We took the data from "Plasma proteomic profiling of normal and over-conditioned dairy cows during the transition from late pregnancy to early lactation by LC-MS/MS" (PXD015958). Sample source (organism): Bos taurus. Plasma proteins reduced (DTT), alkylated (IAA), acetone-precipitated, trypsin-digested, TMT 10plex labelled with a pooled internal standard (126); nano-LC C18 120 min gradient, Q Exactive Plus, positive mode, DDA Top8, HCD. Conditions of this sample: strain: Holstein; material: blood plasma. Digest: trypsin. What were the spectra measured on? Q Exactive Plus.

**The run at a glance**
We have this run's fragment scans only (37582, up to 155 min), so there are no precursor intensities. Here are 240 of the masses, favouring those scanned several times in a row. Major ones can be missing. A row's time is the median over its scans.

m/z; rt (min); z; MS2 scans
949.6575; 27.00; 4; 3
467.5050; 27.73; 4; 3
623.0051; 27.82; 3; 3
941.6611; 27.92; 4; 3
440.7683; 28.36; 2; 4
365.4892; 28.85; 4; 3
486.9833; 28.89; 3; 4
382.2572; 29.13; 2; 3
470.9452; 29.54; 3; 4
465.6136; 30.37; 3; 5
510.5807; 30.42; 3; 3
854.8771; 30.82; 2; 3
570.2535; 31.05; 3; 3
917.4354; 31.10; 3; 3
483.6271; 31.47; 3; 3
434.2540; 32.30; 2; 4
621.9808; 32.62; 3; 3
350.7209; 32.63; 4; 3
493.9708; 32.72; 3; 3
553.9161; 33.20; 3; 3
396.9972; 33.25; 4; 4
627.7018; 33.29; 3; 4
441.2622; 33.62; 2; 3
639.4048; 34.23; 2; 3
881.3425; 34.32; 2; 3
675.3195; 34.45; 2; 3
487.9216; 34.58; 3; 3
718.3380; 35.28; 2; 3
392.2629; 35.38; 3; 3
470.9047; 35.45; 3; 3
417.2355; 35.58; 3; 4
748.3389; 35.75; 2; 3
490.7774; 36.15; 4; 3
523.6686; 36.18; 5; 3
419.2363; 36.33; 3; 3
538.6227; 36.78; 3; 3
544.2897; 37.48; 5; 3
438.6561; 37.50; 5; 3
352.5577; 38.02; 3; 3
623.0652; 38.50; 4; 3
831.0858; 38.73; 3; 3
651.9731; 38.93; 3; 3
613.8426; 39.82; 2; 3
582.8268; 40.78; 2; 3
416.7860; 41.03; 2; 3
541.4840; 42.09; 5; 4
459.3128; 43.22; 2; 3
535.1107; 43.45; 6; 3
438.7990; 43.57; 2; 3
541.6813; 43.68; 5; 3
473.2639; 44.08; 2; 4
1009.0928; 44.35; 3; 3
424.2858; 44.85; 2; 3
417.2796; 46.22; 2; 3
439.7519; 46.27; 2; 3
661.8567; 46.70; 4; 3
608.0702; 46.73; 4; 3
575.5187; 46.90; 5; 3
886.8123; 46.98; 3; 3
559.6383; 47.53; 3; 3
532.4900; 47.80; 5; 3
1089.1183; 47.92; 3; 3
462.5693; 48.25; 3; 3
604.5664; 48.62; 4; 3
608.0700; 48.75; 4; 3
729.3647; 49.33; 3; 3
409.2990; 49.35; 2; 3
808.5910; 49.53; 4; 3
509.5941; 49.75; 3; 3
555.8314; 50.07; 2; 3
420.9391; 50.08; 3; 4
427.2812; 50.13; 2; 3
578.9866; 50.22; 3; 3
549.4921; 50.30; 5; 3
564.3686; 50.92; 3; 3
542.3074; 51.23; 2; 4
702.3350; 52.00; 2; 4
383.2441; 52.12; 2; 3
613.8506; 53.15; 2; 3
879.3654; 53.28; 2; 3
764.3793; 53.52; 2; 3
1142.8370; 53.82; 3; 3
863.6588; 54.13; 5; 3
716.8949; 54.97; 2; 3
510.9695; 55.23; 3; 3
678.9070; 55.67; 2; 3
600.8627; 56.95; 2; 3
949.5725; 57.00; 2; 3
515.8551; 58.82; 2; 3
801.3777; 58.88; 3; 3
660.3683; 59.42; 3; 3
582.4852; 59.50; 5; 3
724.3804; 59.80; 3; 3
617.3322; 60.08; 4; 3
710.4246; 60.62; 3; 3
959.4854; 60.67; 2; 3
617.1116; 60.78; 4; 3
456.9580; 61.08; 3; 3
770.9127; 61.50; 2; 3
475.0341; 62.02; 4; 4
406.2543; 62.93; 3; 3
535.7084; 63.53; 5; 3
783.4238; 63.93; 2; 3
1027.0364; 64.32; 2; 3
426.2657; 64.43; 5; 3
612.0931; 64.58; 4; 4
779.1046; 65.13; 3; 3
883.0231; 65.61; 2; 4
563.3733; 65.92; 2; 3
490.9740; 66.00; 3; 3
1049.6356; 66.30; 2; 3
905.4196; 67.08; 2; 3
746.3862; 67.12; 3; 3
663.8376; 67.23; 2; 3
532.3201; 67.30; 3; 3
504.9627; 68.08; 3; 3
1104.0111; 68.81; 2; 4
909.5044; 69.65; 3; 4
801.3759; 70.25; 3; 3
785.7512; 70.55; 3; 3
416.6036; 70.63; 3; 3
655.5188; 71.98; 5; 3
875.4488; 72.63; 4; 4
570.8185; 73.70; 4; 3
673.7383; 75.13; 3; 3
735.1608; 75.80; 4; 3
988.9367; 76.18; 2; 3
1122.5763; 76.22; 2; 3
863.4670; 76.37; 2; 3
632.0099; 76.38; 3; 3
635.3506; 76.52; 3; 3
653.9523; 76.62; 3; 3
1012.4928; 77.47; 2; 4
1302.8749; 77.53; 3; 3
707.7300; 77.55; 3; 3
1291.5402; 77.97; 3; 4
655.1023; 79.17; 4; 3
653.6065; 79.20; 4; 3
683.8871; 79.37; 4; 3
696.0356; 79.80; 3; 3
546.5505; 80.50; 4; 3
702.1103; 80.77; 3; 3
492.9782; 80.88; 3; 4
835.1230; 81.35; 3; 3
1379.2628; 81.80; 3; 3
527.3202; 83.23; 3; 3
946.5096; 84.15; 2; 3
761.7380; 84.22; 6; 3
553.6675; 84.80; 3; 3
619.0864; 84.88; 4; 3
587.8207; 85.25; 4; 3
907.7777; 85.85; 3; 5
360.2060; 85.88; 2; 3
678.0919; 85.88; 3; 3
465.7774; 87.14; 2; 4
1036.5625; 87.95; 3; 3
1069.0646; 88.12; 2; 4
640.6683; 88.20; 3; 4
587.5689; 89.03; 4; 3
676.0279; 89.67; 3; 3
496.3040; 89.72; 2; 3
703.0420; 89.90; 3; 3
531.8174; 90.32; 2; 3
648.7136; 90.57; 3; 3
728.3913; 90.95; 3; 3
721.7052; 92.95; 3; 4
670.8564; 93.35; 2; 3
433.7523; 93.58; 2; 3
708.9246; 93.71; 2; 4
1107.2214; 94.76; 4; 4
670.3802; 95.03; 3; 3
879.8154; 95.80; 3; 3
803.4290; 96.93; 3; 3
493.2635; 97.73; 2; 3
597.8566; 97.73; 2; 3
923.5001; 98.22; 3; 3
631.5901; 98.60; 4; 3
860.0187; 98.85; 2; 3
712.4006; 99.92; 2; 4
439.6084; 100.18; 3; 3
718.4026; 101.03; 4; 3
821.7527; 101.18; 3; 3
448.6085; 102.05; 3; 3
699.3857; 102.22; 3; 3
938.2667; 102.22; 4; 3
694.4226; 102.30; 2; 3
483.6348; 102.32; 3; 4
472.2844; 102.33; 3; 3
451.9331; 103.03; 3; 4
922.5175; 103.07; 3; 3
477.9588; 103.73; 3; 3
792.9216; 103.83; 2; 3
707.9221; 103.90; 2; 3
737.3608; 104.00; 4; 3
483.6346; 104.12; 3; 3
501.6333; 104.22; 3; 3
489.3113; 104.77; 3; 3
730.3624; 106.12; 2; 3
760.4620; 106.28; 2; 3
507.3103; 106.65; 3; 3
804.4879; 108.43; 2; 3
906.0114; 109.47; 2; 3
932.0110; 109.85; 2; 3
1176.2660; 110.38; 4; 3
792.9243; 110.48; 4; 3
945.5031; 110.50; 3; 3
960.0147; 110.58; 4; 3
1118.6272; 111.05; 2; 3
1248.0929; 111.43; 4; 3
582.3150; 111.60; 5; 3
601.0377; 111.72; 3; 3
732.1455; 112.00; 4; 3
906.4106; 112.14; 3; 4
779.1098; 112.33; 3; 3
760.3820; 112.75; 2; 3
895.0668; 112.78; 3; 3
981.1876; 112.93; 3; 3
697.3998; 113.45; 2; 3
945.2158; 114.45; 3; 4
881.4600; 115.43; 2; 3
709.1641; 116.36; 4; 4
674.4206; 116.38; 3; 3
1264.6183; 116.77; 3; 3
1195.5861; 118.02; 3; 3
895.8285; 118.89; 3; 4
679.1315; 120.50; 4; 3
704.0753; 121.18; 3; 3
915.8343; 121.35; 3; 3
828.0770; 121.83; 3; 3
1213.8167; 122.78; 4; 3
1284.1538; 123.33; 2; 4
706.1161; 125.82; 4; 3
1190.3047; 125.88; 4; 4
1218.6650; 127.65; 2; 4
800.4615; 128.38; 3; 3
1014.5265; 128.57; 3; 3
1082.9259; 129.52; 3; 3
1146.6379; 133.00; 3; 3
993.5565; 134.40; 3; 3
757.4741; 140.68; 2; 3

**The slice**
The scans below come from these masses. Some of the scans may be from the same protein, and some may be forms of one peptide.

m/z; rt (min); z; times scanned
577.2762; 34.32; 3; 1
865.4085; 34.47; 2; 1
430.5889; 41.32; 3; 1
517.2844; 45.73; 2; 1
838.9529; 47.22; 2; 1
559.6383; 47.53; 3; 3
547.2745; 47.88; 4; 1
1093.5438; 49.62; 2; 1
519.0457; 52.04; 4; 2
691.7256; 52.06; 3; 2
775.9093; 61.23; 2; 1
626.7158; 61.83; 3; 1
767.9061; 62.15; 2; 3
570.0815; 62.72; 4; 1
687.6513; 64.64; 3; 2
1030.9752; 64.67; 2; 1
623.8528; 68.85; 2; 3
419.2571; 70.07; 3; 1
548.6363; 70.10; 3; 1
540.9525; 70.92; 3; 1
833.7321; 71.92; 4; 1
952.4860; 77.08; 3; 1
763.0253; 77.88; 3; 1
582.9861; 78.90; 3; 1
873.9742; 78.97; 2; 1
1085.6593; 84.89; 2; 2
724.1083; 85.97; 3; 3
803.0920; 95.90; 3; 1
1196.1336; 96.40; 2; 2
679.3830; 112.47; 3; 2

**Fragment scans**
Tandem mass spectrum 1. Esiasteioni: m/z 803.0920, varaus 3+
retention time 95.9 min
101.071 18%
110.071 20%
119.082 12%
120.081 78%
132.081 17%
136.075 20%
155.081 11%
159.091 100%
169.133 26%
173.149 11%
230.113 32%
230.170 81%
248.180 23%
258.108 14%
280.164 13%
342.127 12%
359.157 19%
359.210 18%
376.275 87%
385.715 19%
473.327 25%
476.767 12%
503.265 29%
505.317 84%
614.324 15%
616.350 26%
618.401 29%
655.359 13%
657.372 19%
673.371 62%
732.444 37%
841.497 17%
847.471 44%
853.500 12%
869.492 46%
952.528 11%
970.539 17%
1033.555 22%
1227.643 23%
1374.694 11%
Best hit: unassigned

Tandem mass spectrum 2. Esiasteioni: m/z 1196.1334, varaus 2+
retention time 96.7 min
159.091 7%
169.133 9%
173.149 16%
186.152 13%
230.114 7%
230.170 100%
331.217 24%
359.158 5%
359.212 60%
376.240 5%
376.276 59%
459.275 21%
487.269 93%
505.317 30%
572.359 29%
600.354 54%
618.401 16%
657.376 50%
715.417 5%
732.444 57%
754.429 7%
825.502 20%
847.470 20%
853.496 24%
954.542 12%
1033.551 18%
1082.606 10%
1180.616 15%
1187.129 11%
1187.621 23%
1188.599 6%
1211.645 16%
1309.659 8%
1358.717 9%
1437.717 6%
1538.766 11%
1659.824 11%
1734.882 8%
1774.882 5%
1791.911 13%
Best hit: (+229.16)-EQLGPVTQEFWDNLEK(+229.16) (99%)
From: Apolipoprotein A-I (APOA1, P15497)
Annotated peaks:
159.091	immonium W
230.114	TQ internal
230.170	cleaved tag
331.217	a1
359.158	TQE internal
359.212	b1
376.276	y1
459.275	a2
487.269	b2
505.317	y2
572.359	a3
600.354	b3
618.401	y3
657.376	b4
715.417	y4-NH3
732.444	y4
754.429	b5
825.502	a6
847.470	y5
853.496	b6
954.542	b7
1033.551	y6
1082.606	b8
1180.616	y7
1187.129	precursor-H2O^2
1187.621	precursor-NH3^2
1211.645	b9
1309.659	y8
1358.717	b10
1437.717	y9
1538.766	y10
1659.824	b12
1734.882	y12
1774.882	y13-NH3
1791.911	y13

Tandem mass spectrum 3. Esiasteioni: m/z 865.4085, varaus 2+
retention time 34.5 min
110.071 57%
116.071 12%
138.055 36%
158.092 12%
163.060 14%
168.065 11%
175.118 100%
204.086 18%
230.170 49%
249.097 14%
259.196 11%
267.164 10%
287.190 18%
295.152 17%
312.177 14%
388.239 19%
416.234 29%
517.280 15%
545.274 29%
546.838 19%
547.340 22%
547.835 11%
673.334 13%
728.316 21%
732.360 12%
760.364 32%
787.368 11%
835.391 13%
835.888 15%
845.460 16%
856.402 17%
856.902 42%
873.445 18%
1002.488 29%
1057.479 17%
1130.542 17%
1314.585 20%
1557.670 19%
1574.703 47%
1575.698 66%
Best hit: (+229.16)-GEEQSLEQC(+57.02)QHR (99%)
From: CD5 molecule like (CD5L, A6QNW7)
Annotated peaks:
110.071	immonium H
158.092	y1-NH3
175.118	y1
230.170	cleaved tag
259.196	a1
287.190	b1
295.152	y2-NH3
312.177	y2
388.239	a2
416.234	b2
517.280	a3
545.274	b3
673.334	b4
728.316	y5
760.364	b5
856.402	precursor-H2O^2
856.902	precursor-NH3^2
873.445	b6
1002.488	b7
1057.479	y8
1130.542	b8
1314.585	y10

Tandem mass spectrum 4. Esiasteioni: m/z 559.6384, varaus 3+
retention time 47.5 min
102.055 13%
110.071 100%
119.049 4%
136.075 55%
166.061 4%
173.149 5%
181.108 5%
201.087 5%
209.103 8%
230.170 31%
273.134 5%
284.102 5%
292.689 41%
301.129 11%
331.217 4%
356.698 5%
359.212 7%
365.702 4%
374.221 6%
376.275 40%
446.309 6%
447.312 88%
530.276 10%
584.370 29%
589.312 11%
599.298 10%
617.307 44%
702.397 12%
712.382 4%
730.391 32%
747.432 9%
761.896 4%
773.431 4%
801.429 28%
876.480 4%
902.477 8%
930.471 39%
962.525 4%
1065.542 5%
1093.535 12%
Best hit: (+229.16)-EGGGSLAEYHAK(+229.16) (99%)
From: Apolipoprotein A-I (APOA1, P15497)
Annotated peaks:
102.055	immonium E
110.071	immonium H
136.075	immonium Y
181.108	HA-CO internal
201.087	AE internal
209.103	HA internal
230.170	cleaved tag
273.134	YH-CO internal
292.689	y3^2
301.129	YH internal
331.217	a1
359.212	b1
374.221	y4^2
376.275	y1
447.312	y2
530.276	b4
584.370	y3
589.312	a5
599.298	b5-H2O
617.307	b5
702.397	a6
712.382	b6-H2O
730.391	b6
747.432	y4
773.431	a7
801.429	b7
876.480	y5
902.477	a8
930.471	b8
1065.542	a9
1093.535	b9

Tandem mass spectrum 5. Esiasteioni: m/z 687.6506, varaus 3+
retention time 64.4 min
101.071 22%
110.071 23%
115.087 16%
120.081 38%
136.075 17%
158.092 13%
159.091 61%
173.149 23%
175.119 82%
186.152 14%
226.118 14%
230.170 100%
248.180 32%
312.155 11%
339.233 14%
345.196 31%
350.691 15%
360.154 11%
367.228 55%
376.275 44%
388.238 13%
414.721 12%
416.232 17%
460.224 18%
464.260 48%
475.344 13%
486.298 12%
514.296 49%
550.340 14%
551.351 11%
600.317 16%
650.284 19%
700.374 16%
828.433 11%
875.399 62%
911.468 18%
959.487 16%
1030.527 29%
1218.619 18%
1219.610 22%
Best hit: (+229.16)-HFWQQDDPQSSWDR (99%)
From: Apolipoprotein A-I (APOA1, P15497)
Annotated peaks:
101.071	immonium Q
110.071	immonium H
120.081	immonium F
158.092	y1-NH3
159.091	immonium W
175.119	y1
226.118	PQ internal
230.170	cleaved tag
339.233	a1
350.691	b3^2
367.228	b1
414.721	b4^2
486.298	a2
514.296	b2
650.284	y5
700.374	b3
828.433	b4
875.399	y7
Apparently also in the isolation window: (+229.16)-DAPSPVDAAFR [z=2] - b2 416.232, y4 464.260, b4 600.317, b7 911.468, y9 959.487, y10 1030.527

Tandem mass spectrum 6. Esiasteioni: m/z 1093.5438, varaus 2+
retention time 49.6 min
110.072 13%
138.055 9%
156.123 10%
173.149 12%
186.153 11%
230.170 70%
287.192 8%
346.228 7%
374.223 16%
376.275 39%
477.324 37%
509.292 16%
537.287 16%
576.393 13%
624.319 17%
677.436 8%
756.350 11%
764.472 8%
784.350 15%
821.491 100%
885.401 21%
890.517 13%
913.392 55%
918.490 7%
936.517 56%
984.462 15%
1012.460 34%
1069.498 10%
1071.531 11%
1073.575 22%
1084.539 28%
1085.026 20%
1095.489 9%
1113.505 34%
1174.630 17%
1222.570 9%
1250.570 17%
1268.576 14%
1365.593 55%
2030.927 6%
Best hit: (+229.16)-GSYSC(+57.02)EVTHDGSTVTK(+229.16) (75%) or another sequence or form (25%)
Annotated peaks:
110.072	immonium H
230.170	cleaved tag
287.192	b1
346.228	a2
374.223	b2
376.275	y1
477.324	y2
509.292	a3
537.287	b3
576.393	y3
624.319	b4
677.436	y4
756.350	a5
764.472	y5
784.350	b5
821.491	y6
885.401	a6
913.392	b6
936.517	y7
984.462	a7
1012.460	b7
1073.575	y8
1084.539	precursor-H2O^2
1085.026	precursor-NH3^2
1095.489	b8-H2O
1113.505	b8
1174.630	y9
1222.570	a9
1250.570	b9
1365.593	b10

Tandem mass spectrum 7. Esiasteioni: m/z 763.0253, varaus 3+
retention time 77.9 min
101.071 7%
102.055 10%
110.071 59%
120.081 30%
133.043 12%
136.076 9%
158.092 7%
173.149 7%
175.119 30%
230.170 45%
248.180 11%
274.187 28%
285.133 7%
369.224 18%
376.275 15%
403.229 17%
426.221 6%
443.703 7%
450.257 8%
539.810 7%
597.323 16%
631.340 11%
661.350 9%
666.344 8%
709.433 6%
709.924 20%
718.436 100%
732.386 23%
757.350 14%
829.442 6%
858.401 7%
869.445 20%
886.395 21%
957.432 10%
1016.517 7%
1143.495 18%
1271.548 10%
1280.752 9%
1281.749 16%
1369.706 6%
Best hit: (+229.16)-YGFC(+57.02)EAADQFHTLDEVR (99%)
From: Complement component C8 gamma chain (C8G, A0A3Q1MRQ2)
Annotated peaks:
101.071	immonium Q
102.055	immonium E
110.071	immonium H
120.081	immonium F
133.043	immonium C(cam)
136.076	immonium Y
158.092	y1-NH3
175.119	y1
230.170	cleaved tag
274.187	y2
285.133	FH internal
403.229	y3
426.221	y7-H2O^2
450.257	b2
597.323	b3
631.340	y5
732.386	y6
757.350	b4
858.401	a5
869.445	y7
886.395	b5
957.432	b6
1016.517	y8
1143.495	b8
1271.548	b9

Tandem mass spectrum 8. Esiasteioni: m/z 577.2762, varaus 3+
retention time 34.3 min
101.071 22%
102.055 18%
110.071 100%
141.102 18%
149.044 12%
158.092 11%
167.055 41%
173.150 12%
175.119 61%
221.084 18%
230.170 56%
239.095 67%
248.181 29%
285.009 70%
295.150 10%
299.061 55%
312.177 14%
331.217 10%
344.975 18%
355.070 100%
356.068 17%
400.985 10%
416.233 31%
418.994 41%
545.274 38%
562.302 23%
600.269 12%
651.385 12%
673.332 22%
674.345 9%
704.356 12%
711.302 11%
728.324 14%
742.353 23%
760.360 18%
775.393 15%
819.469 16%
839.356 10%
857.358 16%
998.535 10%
The same neutral mass as scan 3, in a different charge state and at about the same time. Recurring here: scan 3's b2, b3, b4, b5, y1, y2 and y5.
Best hit: (+229.16)-GEEQSLEQC(+57.02)QHR (99%)
From: CD5 molecule like (CD5L, A6QNW7)
Annotated peaks:
101.071	immonium Q
102.055	immonium E
110.071	immonium H
158.092	y1-NH3
175.119	y1
230.170	cleaved tag
295.150	y2-NH3
312.177	y2
416.233	b2
545.274	b3
600.269	y4
673.332	b4
711.302	y5-NH3
728.324	y5
742.353	b5-H2O
760.360	b5
839.356	y6-H2O
857.358	y6

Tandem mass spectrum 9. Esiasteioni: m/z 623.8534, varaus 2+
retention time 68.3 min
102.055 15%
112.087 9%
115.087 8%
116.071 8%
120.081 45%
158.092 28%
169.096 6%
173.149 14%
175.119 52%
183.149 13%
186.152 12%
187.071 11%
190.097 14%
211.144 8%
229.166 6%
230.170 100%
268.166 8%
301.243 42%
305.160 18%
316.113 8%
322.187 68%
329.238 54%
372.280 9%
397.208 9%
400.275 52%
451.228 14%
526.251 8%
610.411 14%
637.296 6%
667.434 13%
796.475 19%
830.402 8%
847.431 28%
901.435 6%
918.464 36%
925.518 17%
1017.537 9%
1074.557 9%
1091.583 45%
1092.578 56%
Best hit: (+229.16)-VAPLGEEFR (99%)
From: Apolipoprotein A-I (APOA1, P15497)
Annotated peaks:
102.055	immonium E
112.087	immonium R-NH3
120.081	immonium F
158.092	y1-NH3
169.096	AP internal
175.119	y1
183.149	PL-CO internal
187.071	GE internal
211.144	PL internal
230.170	cleaved tag
268.166	PLG internal
301.243	a1
305.160	y2-NH3
316.113	GEE internal
322.187	y2
329.238	b1
372.280	a2
397.208	PLGE internal
400.275	b2
451.228	y3
526.251	PLGEE internal
610.411	b4
637.296	y5
667.434	b5
796.475	b6
830.402	y7-NH3
847.431	y7
901.435	y8-NH3
918.464	y8
925.518	b7

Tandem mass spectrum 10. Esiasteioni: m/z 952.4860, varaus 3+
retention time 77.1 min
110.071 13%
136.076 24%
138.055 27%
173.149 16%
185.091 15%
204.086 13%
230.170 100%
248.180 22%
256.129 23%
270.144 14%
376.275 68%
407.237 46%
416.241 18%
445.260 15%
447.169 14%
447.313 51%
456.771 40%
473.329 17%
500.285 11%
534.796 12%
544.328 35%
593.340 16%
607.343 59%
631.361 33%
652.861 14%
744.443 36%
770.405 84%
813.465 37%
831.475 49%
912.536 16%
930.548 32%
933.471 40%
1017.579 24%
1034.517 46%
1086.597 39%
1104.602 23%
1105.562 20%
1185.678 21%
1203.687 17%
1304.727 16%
Best hit: (+229.16)-SQVSLSVSSVTTEDTATYYC(+57.02)AK(+229.16) (75%) or another sequence or form (25%)
Annotated peaks:
136.076	immonium Y
230.170	cleaved tag
376.275	y1
445.260	b2
447.169	TTED internal
447.313	y2
544.328	b3
607.343	y3
631.361	b4
744.443	b5
770.405	y4
813.465	b6-H2O
831.475	b6
912.536	b7-H2O
930.548	b7
933.471	y5
1017.579	b8
1034.517	y6
1086.597	b9-H2O
1104.602	b9
1105.562	y7
1185.678	b10-H2O
1203.687	b10
1304.727	b11

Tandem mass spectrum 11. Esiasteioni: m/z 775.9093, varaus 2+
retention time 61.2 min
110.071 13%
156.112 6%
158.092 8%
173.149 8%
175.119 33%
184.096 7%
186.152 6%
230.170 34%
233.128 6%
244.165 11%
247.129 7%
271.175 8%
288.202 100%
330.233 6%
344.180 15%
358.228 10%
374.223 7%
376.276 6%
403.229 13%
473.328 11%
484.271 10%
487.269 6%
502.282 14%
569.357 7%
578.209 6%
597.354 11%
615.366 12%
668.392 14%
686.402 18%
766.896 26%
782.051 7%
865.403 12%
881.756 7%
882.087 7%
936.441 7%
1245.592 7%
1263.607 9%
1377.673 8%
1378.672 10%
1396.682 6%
Best hit: no reliable match

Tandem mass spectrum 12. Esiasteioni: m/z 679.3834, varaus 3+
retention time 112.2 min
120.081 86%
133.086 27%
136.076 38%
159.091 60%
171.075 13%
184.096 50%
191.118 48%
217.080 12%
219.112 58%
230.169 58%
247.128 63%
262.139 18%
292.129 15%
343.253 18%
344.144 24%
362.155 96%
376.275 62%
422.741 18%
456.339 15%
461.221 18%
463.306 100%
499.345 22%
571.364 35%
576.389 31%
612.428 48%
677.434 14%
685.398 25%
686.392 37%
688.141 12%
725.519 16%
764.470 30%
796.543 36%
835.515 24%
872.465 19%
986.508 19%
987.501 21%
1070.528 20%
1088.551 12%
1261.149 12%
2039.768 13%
Best hit: (+229.16)-LLDN(+0.98)WDTLASTLSK(+229.16) (99%)
From: Apolipoprotein A-I (APOA1, P15497)
Annotated peaks:
159.091	immonium W
230.169	cleaved tag
343.253	b1
344.144	LDN(+0.98) internal
376.275	y1
456.339	b2
463.306	y2
571.364	b3
576.389	y3
677.434	y4
686.392	b4
764.470	y5
835.515	y6
872.465	b5
987.501	b6
1070.528	b7-H2O
1088.551	b7

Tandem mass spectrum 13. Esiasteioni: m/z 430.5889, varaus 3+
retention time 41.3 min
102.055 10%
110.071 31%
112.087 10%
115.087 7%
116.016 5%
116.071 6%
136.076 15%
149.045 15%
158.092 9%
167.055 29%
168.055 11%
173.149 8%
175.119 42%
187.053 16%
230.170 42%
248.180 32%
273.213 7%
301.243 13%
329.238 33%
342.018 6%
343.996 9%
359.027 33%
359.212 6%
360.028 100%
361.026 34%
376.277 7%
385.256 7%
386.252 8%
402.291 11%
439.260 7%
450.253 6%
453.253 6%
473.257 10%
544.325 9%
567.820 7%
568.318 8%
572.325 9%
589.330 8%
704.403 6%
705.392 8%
Best hit: (+229.16)-GYRPTTPIR (90%)
From: Sushi domain-containing protein (LOC519737, A0A3Q1LSC6)
Annotated peaks:
112.087	immonium R-NH3
136.076	immonium Y
158.092	y1-NH3
175.119	y1
230.170	cleaved tag
385.256	y3
450.253	b2
453.253	b6^2
589.330	b3-NH3

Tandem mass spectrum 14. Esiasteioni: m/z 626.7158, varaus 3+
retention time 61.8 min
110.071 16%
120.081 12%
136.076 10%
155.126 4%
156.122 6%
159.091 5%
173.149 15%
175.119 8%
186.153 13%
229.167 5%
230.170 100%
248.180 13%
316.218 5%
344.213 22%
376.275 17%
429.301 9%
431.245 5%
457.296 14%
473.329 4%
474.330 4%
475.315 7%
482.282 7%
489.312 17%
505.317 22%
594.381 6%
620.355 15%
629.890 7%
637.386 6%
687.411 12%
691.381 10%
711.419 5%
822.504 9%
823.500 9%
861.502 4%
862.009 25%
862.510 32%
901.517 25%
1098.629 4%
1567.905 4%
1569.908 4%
Best hit: (+229.16)-NLYK(+229.16)PLADEK(+229.16) (99%)
From: CD5 molecule like (CD5L, A6QNW7)
Annotated peaks:
136.076	immonium Y
230.170	cleaved tag
316.218	a1
344.213	b1
376.275	y1
429.301	a2
457.296	b2
489.312	b4^2
505.317	y2
594.381	b6^2
620.355	b3
687.411	b8^2
691.381	y4
711.419	y8^2
901.517	y6

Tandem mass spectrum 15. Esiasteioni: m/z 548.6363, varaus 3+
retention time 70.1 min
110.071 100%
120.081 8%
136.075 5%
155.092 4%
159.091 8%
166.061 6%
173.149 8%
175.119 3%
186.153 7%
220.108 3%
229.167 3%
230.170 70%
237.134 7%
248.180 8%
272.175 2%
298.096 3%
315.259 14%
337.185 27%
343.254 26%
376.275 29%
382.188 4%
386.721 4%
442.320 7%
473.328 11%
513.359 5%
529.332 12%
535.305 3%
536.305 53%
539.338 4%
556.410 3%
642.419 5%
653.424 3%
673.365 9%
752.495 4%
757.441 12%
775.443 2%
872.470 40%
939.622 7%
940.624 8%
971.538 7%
Best hit: (+229.16)-IWLDDVHC(+57.02)K(+229.16) (99%)
From: CD5 molecule like (CD5L, A6QNW7)
Annotated peaks:
110.071	immonium H
159.091	immonium W
230.170	cleaved tag
237.134	VH internal
298.096	HC(+57.02) internal
315.259	a1
337.185	y3^2
343.254	b1
376.275	y1
386.721	y4^2
529.332	b2
536.305	y2
642.419	b3
673.365	y3
757.441	b4
872.470	b5
971.538	b6

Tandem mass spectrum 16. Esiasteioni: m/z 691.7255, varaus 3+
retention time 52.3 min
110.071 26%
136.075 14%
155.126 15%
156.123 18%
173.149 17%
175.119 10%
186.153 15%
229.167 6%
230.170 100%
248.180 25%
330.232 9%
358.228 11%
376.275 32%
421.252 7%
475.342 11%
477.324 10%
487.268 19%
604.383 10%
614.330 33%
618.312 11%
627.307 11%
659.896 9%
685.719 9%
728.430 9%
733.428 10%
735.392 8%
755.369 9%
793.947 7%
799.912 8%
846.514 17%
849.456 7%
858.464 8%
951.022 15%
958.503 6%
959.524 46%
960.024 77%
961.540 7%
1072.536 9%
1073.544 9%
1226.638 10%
Best hit: (+229.16)-QEMHK(+229.16)DLEEVK(+229.16) (99%)
From: Apolipoprotein A-I (APOA1, P15497)
Annotated peaks:
110.071	immonium H
230.170	cleaved tag
330.232	a1
358.228	b1
376.275	y1
475.342	y2
487.268	b2
604.383	y3
614.330	b6^2
618.312	b3
659.896	y7^2
685.719	precursor-H2O^3
728.430	y8^2
733.428	y4
735.392	b8^2
755.369	b4
793.947	y9^2
799.912	b9^2
846.514	y5
849.456	b10^2
858.464	y10^2
961.540	y6

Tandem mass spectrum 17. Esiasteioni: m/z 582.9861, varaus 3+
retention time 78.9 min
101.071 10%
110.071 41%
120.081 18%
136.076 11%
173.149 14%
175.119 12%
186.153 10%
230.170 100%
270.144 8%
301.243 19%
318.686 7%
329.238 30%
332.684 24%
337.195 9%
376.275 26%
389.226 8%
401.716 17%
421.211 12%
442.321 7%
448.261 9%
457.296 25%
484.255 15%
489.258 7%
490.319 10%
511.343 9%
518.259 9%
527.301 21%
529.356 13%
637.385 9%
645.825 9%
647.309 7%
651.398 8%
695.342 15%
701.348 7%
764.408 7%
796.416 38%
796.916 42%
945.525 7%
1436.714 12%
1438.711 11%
Best hit: (+229.16)-VQPYLDEFQK(+229.16) with a sodium ion in place of a proton (+21.982 Da) (unlocalised) (90%)
From: Apolipoprotein A-I (APOA1, P15497)
Annotated peaks:
101.071	immonium Q
120.081	immonium F
136.076	immonium Y
230.170	cleaved tag
301.243	a1
329.238	b1
376.275	y1
401.716	y4^2
457.296	b2
645.825	y8^2
651.398	y3
701.348	y9-NH3^2
945.525	b6

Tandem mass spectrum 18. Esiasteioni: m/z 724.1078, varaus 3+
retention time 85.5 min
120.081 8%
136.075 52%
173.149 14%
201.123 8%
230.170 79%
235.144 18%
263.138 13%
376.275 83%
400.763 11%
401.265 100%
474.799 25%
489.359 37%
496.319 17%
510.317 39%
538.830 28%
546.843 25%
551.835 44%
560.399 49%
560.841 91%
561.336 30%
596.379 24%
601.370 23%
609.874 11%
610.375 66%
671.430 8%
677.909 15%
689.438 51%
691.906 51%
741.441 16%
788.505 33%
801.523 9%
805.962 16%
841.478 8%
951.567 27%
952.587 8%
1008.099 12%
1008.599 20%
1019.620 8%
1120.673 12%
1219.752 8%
Best hit: (+229.16)-VK(+229.16)DFATVYVEAIK(+229.16) (99%)
From: Apolipoprotein A-I (APOA1, P15497)
Annotated peaks:
120.081	immonium F
136.075	immonium Y
201.123	TV internal
230.170	cleaved tag
235.144	VY-CO internal
263.138	VY internal
376.275	y1
401.265	b3^2
474.799	b4^2
489.359	y2
510.317	b5^2
551.835	b6-H2O^2
560.399	y3
560.841	b6^2
601.370	b7-H2O^2
610.375	b7^2
671.430	y4-H2O
689.438	y4
691.906	b8^2
741.441	b9^2
788.505	y5
801.523	b3
805.962	b10^2
841.478	b11^2
951.567	y6
1019.620	b5
1120.673	b6
1219.752	b7

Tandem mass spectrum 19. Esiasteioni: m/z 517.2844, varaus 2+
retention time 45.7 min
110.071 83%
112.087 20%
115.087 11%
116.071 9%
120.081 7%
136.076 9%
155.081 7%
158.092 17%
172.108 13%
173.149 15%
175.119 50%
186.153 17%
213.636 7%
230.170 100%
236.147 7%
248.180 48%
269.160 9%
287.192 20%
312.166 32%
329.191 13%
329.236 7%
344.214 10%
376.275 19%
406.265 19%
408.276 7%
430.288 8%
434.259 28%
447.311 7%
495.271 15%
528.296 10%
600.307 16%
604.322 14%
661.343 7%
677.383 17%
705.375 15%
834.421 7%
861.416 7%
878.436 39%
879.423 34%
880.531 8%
Best hit: (+229.16)-GFP(+15.99)GTPGR (70%) or another sequence or form (30%)
From: Adiponectin (ADIPOQ, Q3Y5Z3), if the peptide is right
Annotated peaks:
112.087	immonium R-NH3
120.081	immonium F
158.092	y1-NH3
175.119	y1
230.170	cleaved tag
287.192	b1
312.166	y3-NH3
329.191	y3
406.265	a2
434.259	b2
600.307	y6
604.322	b4
677.383	a5
705.375	b5

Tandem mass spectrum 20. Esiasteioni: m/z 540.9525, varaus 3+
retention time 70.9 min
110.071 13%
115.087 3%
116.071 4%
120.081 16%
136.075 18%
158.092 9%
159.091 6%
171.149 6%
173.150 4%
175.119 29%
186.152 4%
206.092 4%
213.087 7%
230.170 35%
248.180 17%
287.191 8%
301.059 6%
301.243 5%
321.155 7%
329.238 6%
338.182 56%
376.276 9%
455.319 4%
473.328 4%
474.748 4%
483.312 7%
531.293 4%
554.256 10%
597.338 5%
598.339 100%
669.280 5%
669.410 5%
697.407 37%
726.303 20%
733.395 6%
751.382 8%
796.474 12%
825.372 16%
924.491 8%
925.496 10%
Best hit: (+229.16)-GPVDVVVGDTDYR (99%)
From: Complement component C8 gamma chain (C8G, A0A3Q1MRQ2)
Annotated peaks:
136.075	immonium Y
158.092	y1-NH3
175.119	y1
230.170	cleaved tag
287.191	b1
321.155	y2-NH3
338.182	y2
455.319	a3
483.312	b3
554.256	y4
598.339	b4
669.280	y5
669.410	a5
697.407	b5
726.303	y6
796.474	b6
825.372	y7

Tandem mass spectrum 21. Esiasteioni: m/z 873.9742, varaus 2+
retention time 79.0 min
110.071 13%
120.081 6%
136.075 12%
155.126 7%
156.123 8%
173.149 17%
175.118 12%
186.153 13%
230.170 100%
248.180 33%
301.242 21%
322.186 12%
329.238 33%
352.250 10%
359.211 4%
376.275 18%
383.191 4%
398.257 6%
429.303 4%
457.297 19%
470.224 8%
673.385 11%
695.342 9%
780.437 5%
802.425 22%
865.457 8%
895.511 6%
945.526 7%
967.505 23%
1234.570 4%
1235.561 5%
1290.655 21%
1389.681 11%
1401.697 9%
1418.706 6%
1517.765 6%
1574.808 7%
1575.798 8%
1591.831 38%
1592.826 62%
Best hit: (+229.16)-VQPYLDEFQK(+229.16) with a sodium ion in place of a proton (+21.982 Da) (unlocalised) (40%) or another sequence or form (60%)
From: Apolipoprotein A-I (APOA1, P15497), if the peptide is right
Annotated peaks:
120.081	immonium F
136.075	immonium Y
230.170	cleaved tag
301.242	a1
329.238	b1
376.275	y1
429.303	a2
457.297	b2
802.425	y4
865.457	precursor-NH3^2
945.526	b6
1290.655	y8
1401.697	y9-NH3
1418.706	y9

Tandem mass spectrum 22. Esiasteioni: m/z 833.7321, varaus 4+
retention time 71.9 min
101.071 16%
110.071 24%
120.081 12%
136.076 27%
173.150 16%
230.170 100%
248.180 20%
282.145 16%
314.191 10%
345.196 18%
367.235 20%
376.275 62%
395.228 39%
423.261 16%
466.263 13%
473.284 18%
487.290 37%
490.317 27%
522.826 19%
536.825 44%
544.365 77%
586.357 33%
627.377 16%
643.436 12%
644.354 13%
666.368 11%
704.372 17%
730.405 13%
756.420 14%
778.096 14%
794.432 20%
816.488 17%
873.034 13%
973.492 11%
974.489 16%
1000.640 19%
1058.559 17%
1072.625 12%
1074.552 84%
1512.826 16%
Best hit: (+229.16)-K(+229.16)EEQVVC(+57.02)QQLGC(+57.02)GK(+229.16)PIFVPAK(+229.16) (99%)
From: CD5 molecule like (CD5L, A6QNW7)
Annotated peaks:
101.071	immonium Q
120.081	immonium F
230.170	cleaved tag
376.275	y1
423.261	b3^2
487.290	b4^2
536.825	b5^2
544.365	y3
586.357	b6^2
643.436	y4
666.368	b7^2
730.405	b8^2
778.096	b14^3
794.432	b9^2
816.488	y11^2
873.034	y12^2
1000.640	y7

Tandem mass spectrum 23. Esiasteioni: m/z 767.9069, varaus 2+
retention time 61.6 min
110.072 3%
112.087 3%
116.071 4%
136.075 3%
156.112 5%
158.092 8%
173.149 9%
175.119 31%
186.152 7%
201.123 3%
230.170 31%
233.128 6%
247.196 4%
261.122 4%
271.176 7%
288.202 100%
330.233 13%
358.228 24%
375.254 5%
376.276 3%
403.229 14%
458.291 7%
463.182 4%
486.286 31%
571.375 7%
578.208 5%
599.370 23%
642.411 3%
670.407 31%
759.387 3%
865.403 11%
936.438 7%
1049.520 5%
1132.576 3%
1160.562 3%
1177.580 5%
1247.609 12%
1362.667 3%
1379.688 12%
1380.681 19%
Best hit: (+229.16)-QQLAPYSDDLR (99%)
From: Apolipoprotein A-I (APOA1, P15497)
Annotated peaks:
112.087	immonium R-NH3
136.075	immonium Y
158.092	y1-NH3
175.119	y1
230.170	cleaved tag
233.128	PY-CO internal
261.122	PY internal
271.176	y2-NH3
288.202	y2
330.233	a1
358.228	b1
403.229	y3
458.291	a2
463.182	PYSD internal
486.286	b2
571.375	a3
578.208	PYSDD internal
599.370	b3
642.411	a4
670.407	b4
759.387	precursor-NH3^2
865.403	y7
936.438	y8
1049.520	y9
1132.576	b8
1160.562	y10-NH3
1177.580	y10
1247.609	b9

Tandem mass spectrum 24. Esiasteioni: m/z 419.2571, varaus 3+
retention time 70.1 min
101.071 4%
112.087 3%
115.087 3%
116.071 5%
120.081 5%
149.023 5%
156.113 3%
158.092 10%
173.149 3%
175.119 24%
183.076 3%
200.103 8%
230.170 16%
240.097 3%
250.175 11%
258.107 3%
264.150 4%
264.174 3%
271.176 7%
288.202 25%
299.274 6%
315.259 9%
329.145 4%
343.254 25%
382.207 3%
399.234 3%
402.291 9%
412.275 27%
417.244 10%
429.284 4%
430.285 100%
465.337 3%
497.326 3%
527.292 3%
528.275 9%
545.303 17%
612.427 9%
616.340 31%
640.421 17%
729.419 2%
Best hit: (+229.16)-LSPLAQELR (99%)
From: Apolipoprotein A-I (APOA1, P15497)
Annotated peaks:
101.071	immonium Q
112.087	immonium R-NH3
158.092	y1-NH3
175.119	y1
200.103	AQ internal
230.170	cleaved tag
240.097	QE-H2O internal
258.107	QE internal
264.150	y4-H2O^2
271.176	y2-NH3
288.202	y2
315.259	a1
329.145	AQE internal
343.254	b1
399.234	y3-H2O
402.291	a2
412.275	b2-H2O
417.244	y3
430.285	b2
527.292	y4-H2O
528.275	y4-NH3
545.303	y4
612.427	a4
616.340	y5
640.421	b4
729.419	y6

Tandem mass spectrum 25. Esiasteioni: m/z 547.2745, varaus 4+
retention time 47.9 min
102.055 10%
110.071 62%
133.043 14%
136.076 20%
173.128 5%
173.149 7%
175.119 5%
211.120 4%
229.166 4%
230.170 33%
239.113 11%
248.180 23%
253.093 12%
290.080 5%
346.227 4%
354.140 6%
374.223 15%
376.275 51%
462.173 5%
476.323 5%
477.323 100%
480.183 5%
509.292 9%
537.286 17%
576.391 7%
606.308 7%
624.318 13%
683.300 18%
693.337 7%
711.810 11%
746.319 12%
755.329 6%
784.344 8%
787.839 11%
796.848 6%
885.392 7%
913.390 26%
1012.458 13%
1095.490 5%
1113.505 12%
Best hit: (+229.16)-GSYSC(+57.02)EVTHDGSTVTK(+229.16) (75%) or another sequence or form (25%)
Annotated peaks:
102.055	immonium E
110.071	immonium H
133.043	immonium C(cam)
136.076	immonium Y
211.120	TH-CO internal
230.170	cleaved tag
239.113	TH internal
253.093	HD internal
290.080	C(+57.02)E internal
346.227	a2
354.140	THD internal
374.223	b2
376.275	y1
477.323	y2
509.292	a3
537.286	b3
576.391	y3
606.308	b4-H2O
624.318	b4
683.300	b10^2
711.810	b11^2
746.319	b12-H2O^2
755.329	b12^2
784.344	b5
796.848	b13-H2O^2
885.392	a6
913.390	b6
1012.458	b7
1095.490	b8-H2O
1113.505	b8

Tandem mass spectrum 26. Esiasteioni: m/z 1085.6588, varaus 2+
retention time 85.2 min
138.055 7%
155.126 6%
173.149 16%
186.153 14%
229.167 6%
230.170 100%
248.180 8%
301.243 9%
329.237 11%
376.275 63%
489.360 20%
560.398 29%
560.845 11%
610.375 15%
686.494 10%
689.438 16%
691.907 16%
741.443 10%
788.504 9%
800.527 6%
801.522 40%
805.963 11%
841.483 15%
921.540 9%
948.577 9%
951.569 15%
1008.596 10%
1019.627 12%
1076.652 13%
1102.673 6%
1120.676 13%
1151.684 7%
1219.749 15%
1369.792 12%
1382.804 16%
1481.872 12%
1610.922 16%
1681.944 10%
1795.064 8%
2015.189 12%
Same neutral mass as scan 18, at another charge and at about the same time. The peaks in common include that scan's b10^2, b11^2, y1, y2, y3, y4, y5 and y6.
Best hit: (+229.16)-VK(+229.16)DFATVYVEAIK(+229.16) (99%)
From: Apolipoprotein A-I (APOA1, P15497)
Annotated peaks:
230.170	cleaved tag
301.243	a1
329.237	b1
376.275	y1
489.360	y2
560.398	y3
560.845	b6^2
610.375	b7^2
686.494	b2
689.438	y4
691.907	b8^2
741.443	b9^2
788.504	y5
801.522	b3
805.963	b10^2
841.483	b11^2
921.540	y12^2
951.569	y6
1019.627	b5
1076.652	precursor-H2O^2
1102.673	b6-H2O
1120.676	b6
1151.684	y8
1219.749	b7
1369.792	y10
1382.804	b8
1481.872	b9
1610.922	b10
1681.944	b11

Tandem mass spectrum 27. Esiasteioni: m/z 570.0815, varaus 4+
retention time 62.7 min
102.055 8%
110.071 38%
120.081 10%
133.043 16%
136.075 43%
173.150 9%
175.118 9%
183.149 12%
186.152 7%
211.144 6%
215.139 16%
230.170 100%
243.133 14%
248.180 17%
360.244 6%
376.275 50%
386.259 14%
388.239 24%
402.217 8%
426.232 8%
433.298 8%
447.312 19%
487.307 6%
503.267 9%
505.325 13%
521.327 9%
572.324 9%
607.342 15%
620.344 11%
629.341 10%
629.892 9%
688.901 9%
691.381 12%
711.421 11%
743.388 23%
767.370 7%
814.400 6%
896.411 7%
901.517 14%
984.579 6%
Compared with scan 14, this peptide measures about 399.17 Da heavier. The peaks in common include that scan's y1, y4, y6 and y8^2. Shifted by that mass, divided by the ion's charge: that scan's b1 to 743.388 (b6 here), b4^2 to 688.901 (b9^2 here).
Best hit: (+229.16)-GTPSGNLYK(+229.16)PLADEK(+229.16) (99%)
From: CD5 molecule like (CD5L, A6QNW7)
Annotated peaks:
102.055	immonium E
136.075	immonium Y
230.170	cleaved tag
360.244	a2
376.275	y1
388.239	b2
487.307	y2-H2O
572.324	b4
620.344	y3
629.341	b5
629.892	y7^2
688.901	b9^2
691.381	y4
711.421	y8^2
743.388	b6
901.517	y6

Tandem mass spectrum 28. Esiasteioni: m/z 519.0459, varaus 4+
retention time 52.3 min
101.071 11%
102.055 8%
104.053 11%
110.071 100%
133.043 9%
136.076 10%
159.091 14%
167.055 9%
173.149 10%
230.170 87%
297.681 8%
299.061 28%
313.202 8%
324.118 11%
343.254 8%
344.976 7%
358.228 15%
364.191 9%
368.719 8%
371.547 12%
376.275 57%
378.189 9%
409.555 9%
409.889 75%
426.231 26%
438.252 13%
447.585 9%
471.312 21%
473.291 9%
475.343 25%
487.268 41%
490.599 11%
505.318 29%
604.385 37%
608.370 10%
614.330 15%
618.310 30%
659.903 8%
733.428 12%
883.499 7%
Same neutral mass as scan 16, in a different charge state and at about the same time. Shared peaks include that scan's b2, b3, b6^2, y1, y2, y3, y4 and y7^2.
Best hit: (+229.16)-QEMHK(+229.16)DLEEVK(+229.16) (99%)
From: Apolipoprotein A-I (APOA1, P15497)
Annotated peaks:
101.071	immonium Q
102.055	immonium E
104.053	immonium M
110.071	immonium H
230.170	cleaved tag
358.228	b1
371.547	b5^3
376.275	y1
378.189	b4^2
409.889	b6^3
447.585	b7^3
473.291	K(+229.16)D internal
475.343	y2
487.268	b2
490.599	b8^3
604.385	y3
614.330	b6^2
618.310	b3
659.903	y7^2
733.428	y4

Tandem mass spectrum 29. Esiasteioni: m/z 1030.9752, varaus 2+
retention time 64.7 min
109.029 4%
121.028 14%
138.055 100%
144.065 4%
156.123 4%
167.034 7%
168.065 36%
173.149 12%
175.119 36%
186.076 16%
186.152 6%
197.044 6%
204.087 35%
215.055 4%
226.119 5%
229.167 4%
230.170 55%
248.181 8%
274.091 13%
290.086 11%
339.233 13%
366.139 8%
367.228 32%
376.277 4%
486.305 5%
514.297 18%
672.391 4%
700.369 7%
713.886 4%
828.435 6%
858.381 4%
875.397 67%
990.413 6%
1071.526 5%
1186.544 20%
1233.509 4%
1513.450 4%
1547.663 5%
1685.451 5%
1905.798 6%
The same neutral mass as scan 5, in a different charge state and at about the same time. Shared peaks include scan 5's b1, b2, b3, b4, y1 and y7.
Best hit: (+229.16)-HFWQQDDPQSSWDR (99%)
From: Apolipoprotein A-I (APOA1, P15497)
Annotated peaks:
175.119	y1
230.170	cleaved tag
339.233	a1
367.228	b1
486.305	a2
514.297	b2
700.369	b3
828.435	b4
858.381	y7-NH3
875.397	y7
990.413	y8
1071.526	b6
1186.544	b7
1233.509	y10
1547.663	y12

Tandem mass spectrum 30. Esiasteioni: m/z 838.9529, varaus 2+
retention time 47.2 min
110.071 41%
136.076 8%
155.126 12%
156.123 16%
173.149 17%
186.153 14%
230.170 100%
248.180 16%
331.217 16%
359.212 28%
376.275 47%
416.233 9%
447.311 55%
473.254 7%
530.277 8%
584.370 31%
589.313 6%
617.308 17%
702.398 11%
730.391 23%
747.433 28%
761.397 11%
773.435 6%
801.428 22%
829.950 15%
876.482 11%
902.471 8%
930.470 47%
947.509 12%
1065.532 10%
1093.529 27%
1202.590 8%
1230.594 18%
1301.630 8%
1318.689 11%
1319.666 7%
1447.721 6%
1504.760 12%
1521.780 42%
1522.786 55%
The same neutral mass as scan 4, at another charge and at about the same time. Recurring here: that scan's b7, b8, b9, y1, y2, y3, y4 and y5.
Best hit: (+229.16)-EGGGSLAEYHAK(+229.16) (99%)
From: Apolipoprotein A-I (APOA1, P15497)
Annotated peaks:
110.071	immonium H
136.076	immonium Y
230.170	cleaved tag
331.217	a1
359.212	b1
376.275	y1
416.233	b2
447.311	y2
473.254	b3
530.277	b4
584.370	y3
589.313	a5
617.308	b5
702.398	a6
730.391	b6
747.433	y4
773.435	a7
801.428	b7
829.950	precursor-H2O^2
876.482	y5
902.471	a8
930.470	b8
947.509	y6
1065.532	a9
1093.529	b9
1202.590	a10
1230.594	b10
1301.630	b11
1318.689	y11

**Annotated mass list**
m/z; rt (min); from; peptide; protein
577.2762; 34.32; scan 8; (+229.16)-GEEQSLEQC(+57.02)QHR; CD5L
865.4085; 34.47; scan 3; (+229.16)-GEEQSLEQC(+57.02)QHR; CD5L
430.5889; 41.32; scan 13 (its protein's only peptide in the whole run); (+229.16)-GYRPTTPIR; Sushi domain-containing protein (A0A3Q1LSC6) (rests on one peptide)
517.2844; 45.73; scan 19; (+229.16)-GFP(+15.99)GTPGR (uncertain); ADIPOQ, if the peptide is right
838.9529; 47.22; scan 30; (+229.16)-EGGGSLAEYHAK(+229.16); APOA1
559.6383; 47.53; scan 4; (+229.16)-EGGGSLAEYHAK(+229.16); APOA1
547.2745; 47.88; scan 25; (+229.16)-GSYSC(+57.02)EVTHDGSTVTK(+229.16) (uncertain); -
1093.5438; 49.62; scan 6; (+229.16)-GSYSC(+57.02)EVTHDGSTVTK(+229.16) (uncertain); -
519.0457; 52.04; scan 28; (+229.16)-QEMHK(+229.16)DLEEVK(+229.16); APOA1
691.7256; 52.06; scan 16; (+229.16)-QEMHK(+229.16)DLEEVK(+229.16); APOA1
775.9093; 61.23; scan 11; no label; -
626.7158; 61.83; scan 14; (+229.16)-NLYK(+229.16)PLADEK(+229.16); CD5L
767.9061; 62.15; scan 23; (+229.16)-QQLAPYSDDLR; APOA1
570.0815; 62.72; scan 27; (+229.16)-GTPSGNLYK(+229.16)PLADEK(+229.16); CD5L
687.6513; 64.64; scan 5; (+229.16)-HFWQQDDPQSSWDR; APOA1
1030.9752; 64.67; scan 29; (+229.16)-HFWQQDDPQSSWDR; APOA1
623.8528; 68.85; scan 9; (+229.16)-VAPLGEEFR; APOA1
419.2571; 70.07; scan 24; (+229.16)-LSPLAQELR; APOA1
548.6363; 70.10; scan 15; (+229.16)-IWLDDVHC(+57.02)K(+229.16); CD5L
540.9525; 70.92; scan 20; (+229.16)-GPVDVVVGDTDYR; C8G
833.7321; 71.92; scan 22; (+229.16)-K(+229.16)EEQVVC(+57.02)QQLGC(+57.02)GK(+229.16)PIFVPAK(+229.16); CD5L
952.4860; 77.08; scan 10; (+229.16)-SQVSLSVSSVTTEDTATYYC(+57.02)AK(+229.16) (uncertain); -
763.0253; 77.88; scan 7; (+229.16)-YGFC(+57.02)EAADQFHTLDEVR; C8G
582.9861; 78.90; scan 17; (+229.16)-VQPYLDEFQK(+229.16) + a sodium ion in place of a proton (+21.982 Da) (site open); APOA1
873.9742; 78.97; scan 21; (+229.16)-VQPYLDEFQK(+229.16) with a sodium ion in place of a proton (+21.982 Da) (unlocalised) (only a guess); APOA1, if the peptide is right
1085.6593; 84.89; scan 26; (+229.16)-VK(+229.16)DFATVYVEAIK(+229.16); APOA1
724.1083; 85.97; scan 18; (+229.16)-VK(+229.16)DFATVYVEAIK(+229.16); APOA1
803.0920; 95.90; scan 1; no label; -
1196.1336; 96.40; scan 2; (+229.16)-EQLGPVTQEFWDNLEK(+229.16); APOA1
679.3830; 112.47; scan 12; (+229.16)-LLDN(+0.98)WDTLASTLSK(+229.16); APOA1

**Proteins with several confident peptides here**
- Scans 2, 4, 5, 9, 12, 16, 17, 18, 23, 24, 26, 28, 29 and 30: 10 peptides of Apolipoprotein A-I (APOA1, P15497). These scans cover residues 20-46, 69-82, 85-100, 107-117, 120-129, 142-150, 164-172, 184-194 and 206-217 of its 265 residues. Scan 21 may belong here too.
- Scans 3, 8, 14, 15, 22 and 27: 5 peptides of CD5 molecule like (CD5L, A6QNW7). These scans cover residues 72-86, 375-395 and 407-427 of its 451 residues.
- Scans 7 and 20: 2 peptides of Complement component C8 gamma chain (C8G, A0A3Q1MRQ2). These scans cover residues 271-283 and 335-351 of its 352 residues.